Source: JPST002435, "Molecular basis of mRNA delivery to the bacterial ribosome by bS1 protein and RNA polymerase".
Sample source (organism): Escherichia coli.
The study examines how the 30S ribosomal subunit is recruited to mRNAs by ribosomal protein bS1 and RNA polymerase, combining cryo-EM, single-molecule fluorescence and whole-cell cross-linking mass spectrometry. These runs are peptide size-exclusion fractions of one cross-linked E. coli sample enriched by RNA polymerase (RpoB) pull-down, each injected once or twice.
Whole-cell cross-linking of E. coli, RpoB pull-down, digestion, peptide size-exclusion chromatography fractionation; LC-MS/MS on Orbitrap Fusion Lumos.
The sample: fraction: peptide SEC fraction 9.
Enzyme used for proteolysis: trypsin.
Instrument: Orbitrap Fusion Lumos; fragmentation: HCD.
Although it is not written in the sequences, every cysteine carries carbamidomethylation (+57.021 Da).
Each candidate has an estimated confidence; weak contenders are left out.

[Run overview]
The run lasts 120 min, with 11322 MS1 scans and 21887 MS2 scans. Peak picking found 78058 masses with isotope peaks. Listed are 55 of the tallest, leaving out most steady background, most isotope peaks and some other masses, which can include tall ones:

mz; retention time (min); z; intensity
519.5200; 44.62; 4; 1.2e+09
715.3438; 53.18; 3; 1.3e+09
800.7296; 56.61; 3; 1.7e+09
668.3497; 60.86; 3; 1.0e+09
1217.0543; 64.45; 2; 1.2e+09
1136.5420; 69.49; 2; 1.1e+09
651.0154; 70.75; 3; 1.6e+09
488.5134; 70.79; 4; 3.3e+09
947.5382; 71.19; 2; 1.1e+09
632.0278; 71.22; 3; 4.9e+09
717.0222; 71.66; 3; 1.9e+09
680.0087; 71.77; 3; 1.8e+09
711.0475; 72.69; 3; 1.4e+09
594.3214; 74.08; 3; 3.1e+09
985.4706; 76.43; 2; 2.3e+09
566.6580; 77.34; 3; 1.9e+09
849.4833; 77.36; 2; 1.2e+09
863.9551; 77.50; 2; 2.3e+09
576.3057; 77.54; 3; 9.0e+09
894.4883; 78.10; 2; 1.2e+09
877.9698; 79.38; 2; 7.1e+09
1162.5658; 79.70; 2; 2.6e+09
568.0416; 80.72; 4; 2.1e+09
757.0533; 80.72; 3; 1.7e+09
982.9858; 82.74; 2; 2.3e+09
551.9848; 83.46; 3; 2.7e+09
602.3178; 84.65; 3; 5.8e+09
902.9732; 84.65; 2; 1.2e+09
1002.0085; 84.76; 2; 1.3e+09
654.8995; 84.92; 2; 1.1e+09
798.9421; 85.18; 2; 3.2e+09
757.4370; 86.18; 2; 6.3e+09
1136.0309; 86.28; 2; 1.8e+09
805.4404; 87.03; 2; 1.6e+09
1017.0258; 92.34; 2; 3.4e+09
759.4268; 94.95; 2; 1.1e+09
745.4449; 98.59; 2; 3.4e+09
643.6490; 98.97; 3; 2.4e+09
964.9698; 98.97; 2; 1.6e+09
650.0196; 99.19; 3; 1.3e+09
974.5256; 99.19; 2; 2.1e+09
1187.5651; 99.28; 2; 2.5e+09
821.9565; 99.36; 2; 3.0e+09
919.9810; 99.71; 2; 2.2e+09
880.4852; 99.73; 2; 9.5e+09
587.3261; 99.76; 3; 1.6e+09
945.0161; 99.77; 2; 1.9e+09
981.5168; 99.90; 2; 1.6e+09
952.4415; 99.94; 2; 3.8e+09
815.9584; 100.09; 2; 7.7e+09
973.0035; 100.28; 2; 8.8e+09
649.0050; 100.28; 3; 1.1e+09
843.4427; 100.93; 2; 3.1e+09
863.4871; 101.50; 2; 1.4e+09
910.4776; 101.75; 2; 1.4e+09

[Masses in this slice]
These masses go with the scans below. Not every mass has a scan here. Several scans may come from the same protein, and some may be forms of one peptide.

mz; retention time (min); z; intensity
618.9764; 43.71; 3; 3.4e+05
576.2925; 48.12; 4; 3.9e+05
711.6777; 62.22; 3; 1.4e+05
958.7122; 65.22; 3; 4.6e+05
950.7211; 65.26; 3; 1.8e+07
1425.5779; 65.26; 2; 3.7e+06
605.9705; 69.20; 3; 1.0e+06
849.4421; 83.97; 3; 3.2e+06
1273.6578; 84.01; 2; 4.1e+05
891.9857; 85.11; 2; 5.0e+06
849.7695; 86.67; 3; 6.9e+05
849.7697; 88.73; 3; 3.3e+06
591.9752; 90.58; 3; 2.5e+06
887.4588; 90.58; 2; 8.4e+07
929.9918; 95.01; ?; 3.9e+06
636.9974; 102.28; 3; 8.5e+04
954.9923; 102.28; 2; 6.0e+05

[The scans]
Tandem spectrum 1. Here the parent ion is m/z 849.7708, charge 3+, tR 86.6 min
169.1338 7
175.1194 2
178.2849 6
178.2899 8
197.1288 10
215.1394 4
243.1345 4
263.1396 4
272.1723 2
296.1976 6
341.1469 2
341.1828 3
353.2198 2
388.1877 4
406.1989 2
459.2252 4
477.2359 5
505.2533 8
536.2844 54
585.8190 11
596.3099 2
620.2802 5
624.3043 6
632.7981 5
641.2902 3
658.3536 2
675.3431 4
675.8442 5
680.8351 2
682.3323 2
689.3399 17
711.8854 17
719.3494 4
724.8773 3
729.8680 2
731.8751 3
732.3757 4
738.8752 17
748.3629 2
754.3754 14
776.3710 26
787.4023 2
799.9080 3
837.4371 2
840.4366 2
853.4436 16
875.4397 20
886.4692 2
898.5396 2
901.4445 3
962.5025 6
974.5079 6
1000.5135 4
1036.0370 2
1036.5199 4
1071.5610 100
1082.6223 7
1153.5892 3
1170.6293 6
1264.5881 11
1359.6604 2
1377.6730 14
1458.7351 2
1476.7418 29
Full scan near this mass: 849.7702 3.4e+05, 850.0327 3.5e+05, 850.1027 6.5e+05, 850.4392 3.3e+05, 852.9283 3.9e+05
Annotation:
ion	m/z
y(1)	175.1194
y(4)	505.2533
y(5)	620.2802
y(6)	719.3494
y(7)	776.3710
y(8)	875.4397
y(9)	974.5079
y(10)	1071.5610
y(10)++	536.2844
y(11)	1170.6293
y(11)++	585.8190
y(18)++	962.5025
y(19)++	1036.0370
b(2)	243.1345
b(3)	406.1989
b(4)	477.2359
b(5)	624.3043
b(11)	1264.5881
b(11)++	632.7981
b(12)	1377.6730
b(12)++	689.3399
b(13)	1476.7418
b(13)++	738.8752
b(14)++	787.4023
b(16)++	886.4692
b(3)-H2O	388.1877
b(4)-H2O	459.2252
b(12)-H2O	1359.6604
b(13)-H2O	1458.7351
b(13)-H2O++	729.8680
a(2)	215.1394
a(5)	596.3099
int. VP-CO	169.1338
int. VP	197.1288
int. VPV	296.1976
int. PDK	341.1828
int. PVVG	353.2198
int. PDKQN[Deamidated]G	641.2902
Possible identities:
- EIYAFPDKQN[Deamidated]GIVPVVGVDGWSR, good, 90%
- EIYAFPDKQ[Deamidated]NGIVPVVGVDGWSR, speculative, 10%
Localization is not certain.

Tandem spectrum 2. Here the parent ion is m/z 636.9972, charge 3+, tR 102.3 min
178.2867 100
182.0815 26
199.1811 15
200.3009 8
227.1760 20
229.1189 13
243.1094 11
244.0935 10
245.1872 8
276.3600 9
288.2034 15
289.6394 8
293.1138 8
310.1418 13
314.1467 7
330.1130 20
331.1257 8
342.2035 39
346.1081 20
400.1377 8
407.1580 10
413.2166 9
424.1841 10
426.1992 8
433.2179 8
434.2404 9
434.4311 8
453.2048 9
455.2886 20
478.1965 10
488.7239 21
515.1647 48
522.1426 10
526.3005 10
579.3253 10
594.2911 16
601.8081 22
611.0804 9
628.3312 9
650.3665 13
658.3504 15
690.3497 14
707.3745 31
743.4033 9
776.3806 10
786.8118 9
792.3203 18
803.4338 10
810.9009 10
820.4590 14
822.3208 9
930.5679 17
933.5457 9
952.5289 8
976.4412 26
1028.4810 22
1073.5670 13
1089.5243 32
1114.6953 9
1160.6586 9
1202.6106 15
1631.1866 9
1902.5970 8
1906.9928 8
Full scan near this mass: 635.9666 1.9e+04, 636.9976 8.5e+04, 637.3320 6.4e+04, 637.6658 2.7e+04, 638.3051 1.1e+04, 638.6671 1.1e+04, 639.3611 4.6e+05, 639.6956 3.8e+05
Annotation:
ion	m/z
y(1)	182.0815
y(2)	310.1418
y(3)	424.1841
y(5)	594.2911
y(6)	707.3745
y(7)	820.4590
y(8)	933.5457
b(3)	244.0935
b(4)	331.1257
b(8)	792.3203
b(10)	976.4412
b(11)	1089.5243
b(12)	1202.6106
y(2)-NH3	293.1138
y(3)-NH3	407.1580
y(4)-NH3	478.1965
y(6)-NH3	690.3497
y(7)-NH3	803.4338
int. ANQ	314.1467
int. VANQ	413.2166
Possible identities:
- GDASDAQFIALLIVANQY, firm, 99%

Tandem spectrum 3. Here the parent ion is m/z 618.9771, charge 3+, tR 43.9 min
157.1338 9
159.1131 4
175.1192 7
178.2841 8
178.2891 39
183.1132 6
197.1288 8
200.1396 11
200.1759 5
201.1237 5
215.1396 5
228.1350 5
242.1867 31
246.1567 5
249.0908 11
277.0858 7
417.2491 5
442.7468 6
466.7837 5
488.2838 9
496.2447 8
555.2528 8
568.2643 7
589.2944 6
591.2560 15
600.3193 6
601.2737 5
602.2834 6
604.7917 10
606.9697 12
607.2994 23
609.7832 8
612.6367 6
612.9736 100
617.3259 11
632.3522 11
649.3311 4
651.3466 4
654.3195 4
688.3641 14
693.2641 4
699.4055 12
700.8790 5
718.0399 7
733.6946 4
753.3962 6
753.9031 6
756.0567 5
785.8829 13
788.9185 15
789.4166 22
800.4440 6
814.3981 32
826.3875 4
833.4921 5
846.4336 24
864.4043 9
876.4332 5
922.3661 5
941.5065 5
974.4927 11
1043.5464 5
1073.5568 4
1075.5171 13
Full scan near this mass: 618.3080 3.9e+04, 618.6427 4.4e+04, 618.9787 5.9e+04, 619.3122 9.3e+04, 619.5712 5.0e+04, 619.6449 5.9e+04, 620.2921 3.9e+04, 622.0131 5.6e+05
Annotation:
ion	m/z
y(1)	175.1192
y(2)	246.1567
y(4)	488.2838
y(5)	617.3259
y(6)	688.3641
y(7)	789.4166
y(8)	846.4336
y(9)	974.4927
y(10)	1073.5568
y(12)++	649.3311
y(14)++	785.8829
y(15)++	814.3981
b(2)	228.1350
b(8)-NH3	864.4043
b(9)-H2O++	496.2447
a(2)	200.1396
precursor-H2O+++	612.9736
Possible identities:
- QVGLCHSVQGTAEELAR, firm, 99%

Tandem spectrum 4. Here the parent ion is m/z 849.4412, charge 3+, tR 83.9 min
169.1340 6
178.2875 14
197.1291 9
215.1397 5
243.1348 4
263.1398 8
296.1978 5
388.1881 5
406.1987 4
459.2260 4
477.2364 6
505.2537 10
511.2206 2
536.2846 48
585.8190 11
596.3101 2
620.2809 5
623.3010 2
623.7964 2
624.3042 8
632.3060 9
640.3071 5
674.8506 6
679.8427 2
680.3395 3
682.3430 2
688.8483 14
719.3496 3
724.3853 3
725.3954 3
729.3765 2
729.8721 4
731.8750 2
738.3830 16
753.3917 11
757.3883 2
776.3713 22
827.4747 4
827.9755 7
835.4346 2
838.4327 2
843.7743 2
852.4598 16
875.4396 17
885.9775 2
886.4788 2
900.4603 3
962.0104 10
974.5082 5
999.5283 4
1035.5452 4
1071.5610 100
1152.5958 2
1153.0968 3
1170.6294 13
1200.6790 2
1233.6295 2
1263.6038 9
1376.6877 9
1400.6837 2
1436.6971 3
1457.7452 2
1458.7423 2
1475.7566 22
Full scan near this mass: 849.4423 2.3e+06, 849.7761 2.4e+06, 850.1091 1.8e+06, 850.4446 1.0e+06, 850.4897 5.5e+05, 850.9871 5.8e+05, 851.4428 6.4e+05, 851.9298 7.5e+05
Compared with scan 1, the neutral mass is about 0.99 Da lighter. Recurring here: that scan's y(6), y(7), y(8), y(9), y(10), y(10)++, y(11) and y(11)++. Moved by the same mass, divided by the ion's charge: that scan's b(11) to 1263.6038, b(11)++ to 632.3060, b(12) to 1376.6877, b(12)++ to 688.8483, b(13) to 1475.7566.
Annotation:
ion	m/z
y(4)	505.2537
y(5)	620.2809
y(6)	719.3496
y(7)	776.3713
y(8)	875.4396
y(9)	974.5082
y(10)	1071.5610
y(10)++	536.2846
y(11)	1170.6294
y(11)++	585.8190
y(18)++	962.0104
y(19)++	1035.5452
y(21)++	1152.5958
b(2)	243.1348
b(3)	406.1987
b(4)	477.2364
b(5)	624.3042
b(11)	1263.6038
b(11)++	632.3060
b(12)	1376.6877
b(12)++	688.8483
b(13)	1475.7566
b(13)++	738.3830
b(16)++	885.9775
b(3)-H2O	388.1881
b(4)-H2O	459.2260
b(11)-H2O++	623.3010
b(11)-NH3++	623.7964
b(12)-H2O++	679.8427
b(12)-NH3++	680.3395
b(13)-H2O	1457.7452
b(13)-NH3	1458.7423
b(13)-H2O++	729.3765
b(13)-NH3++	729.8721
a(2)	215.1397
a(5)	596.3101
precursor-NH3+++	843.7743
int. VP-CO	169.1340
int. VP	197.1291
int. VPV	296.1978
int. PDKQNG	640.3071
b(16)++ isotope	886.4788
y(21)++ isotope	1153.0968
Possible identities:
- EIYAFPDKQNGIVPVVGVDGWSR, firm, 99%

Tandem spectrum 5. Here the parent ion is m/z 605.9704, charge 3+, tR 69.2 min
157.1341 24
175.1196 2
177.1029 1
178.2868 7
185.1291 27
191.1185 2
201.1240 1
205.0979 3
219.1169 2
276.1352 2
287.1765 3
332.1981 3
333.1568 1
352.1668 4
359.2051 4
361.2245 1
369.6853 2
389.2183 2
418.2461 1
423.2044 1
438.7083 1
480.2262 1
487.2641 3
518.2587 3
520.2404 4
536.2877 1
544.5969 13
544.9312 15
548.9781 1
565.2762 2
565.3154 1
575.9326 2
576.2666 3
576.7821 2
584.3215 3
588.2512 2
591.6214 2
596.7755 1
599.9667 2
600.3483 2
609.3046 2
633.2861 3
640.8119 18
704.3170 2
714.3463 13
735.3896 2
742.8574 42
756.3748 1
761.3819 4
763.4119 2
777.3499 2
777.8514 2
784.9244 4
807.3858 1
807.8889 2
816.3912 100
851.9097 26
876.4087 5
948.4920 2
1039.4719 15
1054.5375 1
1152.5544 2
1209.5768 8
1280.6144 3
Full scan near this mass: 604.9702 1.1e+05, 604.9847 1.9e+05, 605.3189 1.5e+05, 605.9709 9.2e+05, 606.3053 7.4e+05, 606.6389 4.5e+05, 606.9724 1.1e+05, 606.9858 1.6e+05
Annotation:
ion	m/z
y(1)	175.1196
y(4)	518.2587
y(5)	633.2861
y(6)	761.3819
y(7)	876.4087
y(7)++	438.7083
y(8)	1039.4719
y(8)++	520.2404
y(9)	1152.5544
y(9)++	576.7821
y(10)	1209.5768
y(11)	1280.6144
y(11)++	640.8119
y(13)++	742.8574
y(14)++	816.3912
y(14)+++	544.5969
y(15)++	851.9097
b(2)	185.1291
b(3)	332.1981
b(4)	389.2183
b(5)	536.2877
b(13)++	714.3463
y(10)-NH3++	596.7755
y(14)-H2O++	807.3858
a(2)	157.1341
a(4)	361.2245
precursor-H2O+++	599.9667
int. FG-CO	177.1029
int. FG	205.0979
int. AFG	276.1352
int. GFAG	333.1568
int. FGF	352.1668
int. AFGF	423.2044
y(14)+++ isotope	544.9312
y(14)-H2O++ isotope	807.8889
Possible identities:
- LAFGFAGIYDKDEAE[Methyl]R, tentative, 45%
- LAFGFAGIYDKDE[Methyl]AER, tentative, 40%
Localization is not certain.

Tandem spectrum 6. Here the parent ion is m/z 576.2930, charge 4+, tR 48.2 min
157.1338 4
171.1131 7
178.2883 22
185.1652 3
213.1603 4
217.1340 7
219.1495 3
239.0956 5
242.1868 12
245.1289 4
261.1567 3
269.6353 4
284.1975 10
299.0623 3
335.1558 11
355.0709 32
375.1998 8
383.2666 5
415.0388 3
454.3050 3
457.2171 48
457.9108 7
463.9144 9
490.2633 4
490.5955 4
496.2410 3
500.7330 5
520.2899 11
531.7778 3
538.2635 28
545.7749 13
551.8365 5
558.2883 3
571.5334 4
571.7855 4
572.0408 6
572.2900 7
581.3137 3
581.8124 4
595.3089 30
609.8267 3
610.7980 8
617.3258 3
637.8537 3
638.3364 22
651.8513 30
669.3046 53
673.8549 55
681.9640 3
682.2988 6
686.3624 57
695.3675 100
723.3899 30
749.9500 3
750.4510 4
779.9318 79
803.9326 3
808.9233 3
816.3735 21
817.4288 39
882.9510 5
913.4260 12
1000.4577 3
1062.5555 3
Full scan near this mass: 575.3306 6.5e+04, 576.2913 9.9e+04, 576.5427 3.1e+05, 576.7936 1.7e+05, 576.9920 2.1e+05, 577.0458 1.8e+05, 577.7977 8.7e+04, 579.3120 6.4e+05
Annotation:
ion	m/z
y(2)	261.1567
y(3)	375.1998
y(4)	538.2635
y(4)++	269.6353
y(5)	669.3046
y(5)++	335.1558
y(6)	816.3735
y(7)	913.4260
y(7)++	457.2171
y(8)	1000.4577
y(8)++	500.7330
b(10)++	496.2410
b(11)++	545.7749
b(12)++	595.3089
b(13)++	651.8513
b(14)++	695.3675
b(14)+++	463.9144
b(16)++	817.4288
b(17)++	882.9510
b(14)-H2O++	686.3624
precursor-H2O++++	571.7855
precursor-NH3++++	572.0408
int. AV	171.1131
int. VL-CO	185.1652
int. VL	213.1603
int. PF-CO	217.1340
int. PF	245.1289
int. AVVL	383.2666
precursor-NH3++++ isotope	572.2900
Possible identities:
- GSEQAGHRPAVVLSPFMYNNK, firm, 99%

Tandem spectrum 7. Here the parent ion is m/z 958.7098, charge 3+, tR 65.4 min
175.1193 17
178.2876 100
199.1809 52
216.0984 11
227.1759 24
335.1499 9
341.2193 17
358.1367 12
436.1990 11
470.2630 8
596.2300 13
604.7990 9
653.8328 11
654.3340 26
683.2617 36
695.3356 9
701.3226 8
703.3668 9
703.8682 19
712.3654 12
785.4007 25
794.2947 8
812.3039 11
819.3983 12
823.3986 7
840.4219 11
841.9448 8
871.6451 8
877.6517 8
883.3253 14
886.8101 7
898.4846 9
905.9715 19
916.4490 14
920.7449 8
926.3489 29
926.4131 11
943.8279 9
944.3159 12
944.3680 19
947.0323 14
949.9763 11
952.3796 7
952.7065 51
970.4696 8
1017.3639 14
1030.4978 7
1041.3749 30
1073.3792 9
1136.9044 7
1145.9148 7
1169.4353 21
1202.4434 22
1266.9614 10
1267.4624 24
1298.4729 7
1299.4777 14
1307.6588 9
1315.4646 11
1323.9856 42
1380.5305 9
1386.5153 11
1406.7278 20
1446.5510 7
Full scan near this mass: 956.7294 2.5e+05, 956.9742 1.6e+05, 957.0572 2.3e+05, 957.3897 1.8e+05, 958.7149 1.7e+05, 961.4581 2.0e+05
Annotation:
ion	m/z
y(1)	175.1193
y(2)	335.1499
y(3)	436.1990
y(4)	596.2300
y(5)	683.2617
y(6)	812.3039
y(7)	926.3489
y(8)	1041.3749
y(9)	1169.4353
y(15)++	944.3159
y(18)++	1145.9148
y(20)++	1267.4624
b(2)	227.1759
b(3)	341.2193
b(4)	470.2630
b(6)	712.3654
b(7)	840.4219
y(6)-H2O	794.2947
y(18)-H2O++	1136.9044
y(21)-H2O++	1315.4646
b(6)-NH3	695.3356
b(7)-NH3	823.3986
b(8)-NH3	970.4696
a(2)	199.1809
precursor-H2O+++	952.7065
int. NEN	358.1367
Possible identities:
- IINENQQFDGMDFEQDNESCTCR, carrying an aluminium ion in place of three protons (+23.958 Da) at an undetermined site, good, 90%

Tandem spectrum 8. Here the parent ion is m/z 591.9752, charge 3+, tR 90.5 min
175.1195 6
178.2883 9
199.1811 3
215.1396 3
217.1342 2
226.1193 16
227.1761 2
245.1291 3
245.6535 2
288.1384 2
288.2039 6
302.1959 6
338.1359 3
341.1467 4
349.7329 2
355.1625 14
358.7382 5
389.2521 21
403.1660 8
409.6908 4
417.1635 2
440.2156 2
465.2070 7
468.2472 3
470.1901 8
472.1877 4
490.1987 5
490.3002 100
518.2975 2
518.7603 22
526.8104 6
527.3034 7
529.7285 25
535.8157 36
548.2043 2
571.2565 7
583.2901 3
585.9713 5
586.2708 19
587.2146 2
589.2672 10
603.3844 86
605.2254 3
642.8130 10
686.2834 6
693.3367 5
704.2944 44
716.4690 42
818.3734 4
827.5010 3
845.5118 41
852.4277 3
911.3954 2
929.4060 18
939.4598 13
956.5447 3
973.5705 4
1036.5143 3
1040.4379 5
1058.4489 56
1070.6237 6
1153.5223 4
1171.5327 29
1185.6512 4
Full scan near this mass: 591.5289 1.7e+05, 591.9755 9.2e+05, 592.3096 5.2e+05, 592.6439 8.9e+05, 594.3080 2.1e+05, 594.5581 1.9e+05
Annotation:
ion	m/z
y(1)	175.1195
y(2)	288.2039
y(3)	389.2521
y(4)	490.3002
y(4)++	245.6535
y(5)	603.3844
y(5)++	302.1959
y(6)	716.4690
y(6)++	358.7382
y(7)	845.5118
y(8)	973.5705
y(9)	1070.6237
y(9)++	535.8157
y(10)	1185.6512
b(3)	288.1384
b(4)	403.1660
b(5)	490.1987
b(6)	589.2672
b(7)	704.2944
b(9)	929.4060
b(10)	1058.4489
b(11)	1171.5327
y(6)-H2O++	349.7329
y(7)-H2O	827.5010
y(8)-NH3	956.5447
y(9)-H2O++	526.8104
y(9)-NH3++	527.3034
b(5)-H2O	472.1877
b(6)-H2O	571.2565
b(7)-H2O	686.2834
b(9)-H2O	911.3954
b(10)-H2O	1040.4379
b(11)-H2O	1153.5223
precursor-H2O+++	585.9713
int. LI-CO	199.1811
int. IT	215.1396
int. PQ	226.1193
int. LI	227.1761
int. DPQ	341.1467
int. PQE	355.1625
int. DSVD	417.1635
int. VDPQ	440.2156
int. PQEL	468.2472
int. DPQE	470.1901
Possible identities:
- VGMDSVDPQELITTLR, firm, 99%

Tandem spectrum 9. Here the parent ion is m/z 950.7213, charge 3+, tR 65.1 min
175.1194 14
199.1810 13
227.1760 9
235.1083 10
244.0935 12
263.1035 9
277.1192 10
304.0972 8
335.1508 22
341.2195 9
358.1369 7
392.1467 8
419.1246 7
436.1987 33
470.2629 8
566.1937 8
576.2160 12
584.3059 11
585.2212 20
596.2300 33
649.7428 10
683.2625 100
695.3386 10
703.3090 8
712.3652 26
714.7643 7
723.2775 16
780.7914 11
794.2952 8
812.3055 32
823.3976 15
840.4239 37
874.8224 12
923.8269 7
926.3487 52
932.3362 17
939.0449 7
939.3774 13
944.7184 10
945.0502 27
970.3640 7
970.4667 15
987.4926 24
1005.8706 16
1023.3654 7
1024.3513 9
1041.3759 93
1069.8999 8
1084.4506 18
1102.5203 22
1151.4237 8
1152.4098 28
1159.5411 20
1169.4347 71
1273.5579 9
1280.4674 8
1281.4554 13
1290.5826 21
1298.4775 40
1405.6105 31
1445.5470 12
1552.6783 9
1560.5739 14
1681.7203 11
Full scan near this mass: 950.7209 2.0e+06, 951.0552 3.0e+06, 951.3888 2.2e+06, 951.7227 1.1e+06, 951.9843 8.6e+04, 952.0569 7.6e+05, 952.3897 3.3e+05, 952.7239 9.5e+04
Compared with scan 7, this peptide measures about 23.97 Da lighter. The peaks in common include scan 7's y(2), y(3), y(4), y(5), y(6), y(7), y(8) and y(9). Shifted by that mass, divided by the ion's charge: scan 7's y(15)++ to 932.3362.
Annotation:
ion	m/z
y(1)	175.1194
y(2)	335.1508
y(3)	436.1987
y(4)	596.2300
y(5)	683.2625
y(6)	812.3055
y(7)	926.3487
y(8)	1041.3759
y(9)	1169.4347
y(9)++	585.2212
y(10)	1298.4775
y(10)++	649.7428
y(11)	1445.5470
y(11)++	723.2775
y(12)	1560.5739
y(12)++	780.7914
y(14)++	874.8224
y(15)++	932.3362
y(16)++	1005.8706
y(17)++	1069.8999
b(2)	227.1760
b(3)	341.2195
b(4)	470.2629
b(5)	584.3059
b(6)	712.3652
b(7)	840.4239
b(8)	987.4926
b(9)	1102.5203
b(10)	1159.5411
b(11)	1290.5826
b(12)	1405.6105
b(13)	1552.6783
b(14)	1681.7203
y(6)-H2O	794.2952
y(8)-H2O	1023.3654
y(8)-NH3	1024.3513
y(9)-H2O	1151.4237
y(9)-NH3	1152.4098
y(9)-H2O++	576.2160
y(10)-H2O	1280.4674
y(10)-NH3	1281.4554
y(11)-NH3++	714.7643
y(15)-NH3++	923.8269
b(6)-NH3	695.3386
b(7)-NH3	823.3976
b(8)-NH3	970.4667
b(11)-NH3	1273.5579
a(2)	199.1810
precursor-H2O+++	944.7184
precursor-NH3+++	945.0502
int. FD-CO	235.1083
int. NE	244.0935
int. FD	263.1035
int. FE	277.1192
int. DGM	304.0972
int. NEN	358.1369
int. DFE	392.1467
int. DGMD	419.1246
Possible identities:
- IINENQQFDGMDFEQDNESCTCR, firm, 99%

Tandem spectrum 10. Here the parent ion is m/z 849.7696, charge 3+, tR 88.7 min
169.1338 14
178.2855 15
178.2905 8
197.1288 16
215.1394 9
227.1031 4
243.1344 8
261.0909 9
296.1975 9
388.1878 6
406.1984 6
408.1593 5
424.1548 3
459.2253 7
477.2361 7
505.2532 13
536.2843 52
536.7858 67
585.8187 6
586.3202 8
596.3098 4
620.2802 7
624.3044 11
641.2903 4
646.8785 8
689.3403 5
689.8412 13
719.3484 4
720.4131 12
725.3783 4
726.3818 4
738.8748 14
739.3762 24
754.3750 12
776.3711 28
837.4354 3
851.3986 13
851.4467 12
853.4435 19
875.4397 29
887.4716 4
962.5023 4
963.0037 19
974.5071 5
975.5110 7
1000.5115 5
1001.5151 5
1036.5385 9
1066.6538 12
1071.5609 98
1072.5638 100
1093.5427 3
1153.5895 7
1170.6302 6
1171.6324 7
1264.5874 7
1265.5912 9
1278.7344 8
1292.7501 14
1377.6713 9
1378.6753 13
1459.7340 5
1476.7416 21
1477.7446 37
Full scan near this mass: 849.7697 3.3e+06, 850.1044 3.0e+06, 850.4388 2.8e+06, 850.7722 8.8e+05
The same precursor as scan 1, but 2 min later. Recurring here: scan 1's y(7), y(8), y(9), y(10), y(10)++, y(11), y(11)++ and y(18)++.
Annotation:
ion	m/z
y(4)	505.2532
y(5)	620.2802
y(6)	719.3484
y(7)	776.3711
y(8)	875.4397
y(9)	974.5071
y(10)	1071.5609
y(10)++	536.2843
y(11)	1170.6302
y(11)++	585.8187
y(18)++	962.5023
b(2)	243.1344
b(3)	406.1984
b(4)	477.2361
b(5)	624.3044
b(11)	1264.5874
b(12)	1377.6713
b(12)++	689.3403
b(13)	1476.7416
b(13)++	738.8748
b(3)-H2O	388.1878
b(4)-H2O	459.2253
a(2)	215.1394
a(5)	596.3098
int. VP-CO	169.1338
int. VP	197.1288
int. VPV	296.1975
int. PDKQN[Deamidated]G	641.2903
y(10)++ isotope	536.7858
y(11)++ isotope	586.3202
b(13)++ isotope	739.3762
y(10) isotope	1072.5638
y(11) isotope	1171.6324
b(11) isotope	1265.5912
b(12) isotope	1378.6753
b(13) isotope	1477.7446
Possible identities:
- EIYAFPDKQN[Deamidated]GIVPVVGVDGWSR, good, 90%

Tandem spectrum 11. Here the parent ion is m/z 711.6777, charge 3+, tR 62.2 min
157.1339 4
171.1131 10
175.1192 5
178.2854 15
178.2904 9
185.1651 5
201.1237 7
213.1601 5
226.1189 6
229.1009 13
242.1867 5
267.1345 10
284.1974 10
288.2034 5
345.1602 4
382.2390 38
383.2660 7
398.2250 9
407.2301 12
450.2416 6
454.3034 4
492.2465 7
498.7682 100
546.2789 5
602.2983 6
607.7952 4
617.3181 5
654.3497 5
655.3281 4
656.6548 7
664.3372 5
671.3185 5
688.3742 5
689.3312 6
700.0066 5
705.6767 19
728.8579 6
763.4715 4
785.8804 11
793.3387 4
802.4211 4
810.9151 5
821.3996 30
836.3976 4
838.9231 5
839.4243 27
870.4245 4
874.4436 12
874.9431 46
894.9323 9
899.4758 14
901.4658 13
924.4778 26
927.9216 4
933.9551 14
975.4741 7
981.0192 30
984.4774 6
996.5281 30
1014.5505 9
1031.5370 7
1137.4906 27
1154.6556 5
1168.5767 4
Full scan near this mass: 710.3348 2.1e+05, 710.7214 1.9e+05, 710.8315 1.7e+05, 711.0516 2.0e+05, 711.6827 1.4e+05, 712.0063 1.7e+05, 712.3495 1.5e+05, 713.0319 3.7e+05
Annotation:
ion	m/z
y(2)	267.1345
y(4)	492.2465
b(10)++	607.7952
b(11)++	664.3372
b(12)++	728.8579
b(13)++	785.8804
b(14)++	821.3996
b(16)++	933.9551
b(17)++	984.4774
b(11)-H2O++	655.3281
b(17)-H2O++	975.4741
precursor-H2O+++	705.6767
Possible identities:
- IHYREEITDGLENAPQTF, fair, 75%
- anything else, speculative, 25%

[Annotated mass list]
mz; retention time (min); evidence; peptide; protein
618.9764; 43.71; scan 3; QVGLCHSVQGTAEELAR; melA
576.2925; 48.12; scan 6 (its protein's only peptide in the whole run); GSEQAGHRPAVVLSPFMYNNK; mazF (rests on one peptide)
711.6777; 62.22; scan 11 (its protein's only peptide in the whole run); IHYREEITDGLENAPQTF (uncertain); curA, if the peptide is right (rests on one peptide)
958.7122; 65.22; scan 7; IINENQQFDGMDFEQDNESCTCR with an aluminium ion in place of three protons (+23.958 Da) (unlocalised); Phage recombination protein Bet (A0A0H3JHA6)
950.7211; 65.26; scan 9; IINENQQFDGMDFEQDNESCTCR; Phage recombination protein Bet (A0A0H3JHA6)
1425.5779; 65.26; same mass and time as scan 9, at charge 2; IINENQQFDGMDFEQDNESCTCR; Phage recombination protein Bet (A0A0H3JHA6)
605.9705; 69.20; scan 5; LAFGFAGIYDKDEAE[Methyl]R (site uncertain); Phage recombination protein Bet (A0A0H3JHA6)
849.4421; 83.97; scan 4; EIYAFPDKQNGIVPVVGVDGWSR; Phage recombination protein Bet (A0A0H3JHA6)
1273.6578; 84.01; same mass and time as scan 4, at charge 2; EIYAFPDKQNGIVPVVGVDGWSR; Phage recombination protein Bet (A0A0H3JHA6)
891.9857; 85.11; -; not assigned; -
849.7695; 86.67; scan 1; EIYAFPDKQN[Deamidated]GIVPVVGVDGWSR (site uncertain); Phage recombination protein Bet (A0A0H3JHA6)
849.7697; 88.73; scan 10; EIYAFPDKQN[Deamidated]GIVPVVGVDGWSR; Phage recombination protein Bet (A0A0H3JHA6)
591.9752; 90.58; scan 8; VGMDSVDPQELITTLR; Phage recombination protein Bet (A0A0H3JHA6)
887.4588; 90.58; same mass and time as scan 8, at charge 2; VGMDSVDPQELITTLR; Phage recombination protein Bet (A0A0H3JHA6)
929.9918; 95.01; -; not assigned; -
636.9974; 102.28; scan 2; GDASDAQFIALLIVANQY; Phage recombination protein Bet (A0A0H3JHA6)
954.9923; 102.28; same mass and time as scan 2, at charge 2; GDASDAQFIALLIVANQY; Phage recombination protein Bet (A0A0H3JHA6)

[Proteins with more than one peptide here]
- Scans 1, 2, 4, 5, 7, 8, 9 and 10: 5 peptides of Phage recombination protein Bet (ECs_1175, A0A0H3JHA6). These scans cover residues 16-31, 37-54, 62-107 and 162-177 of its 261 residues.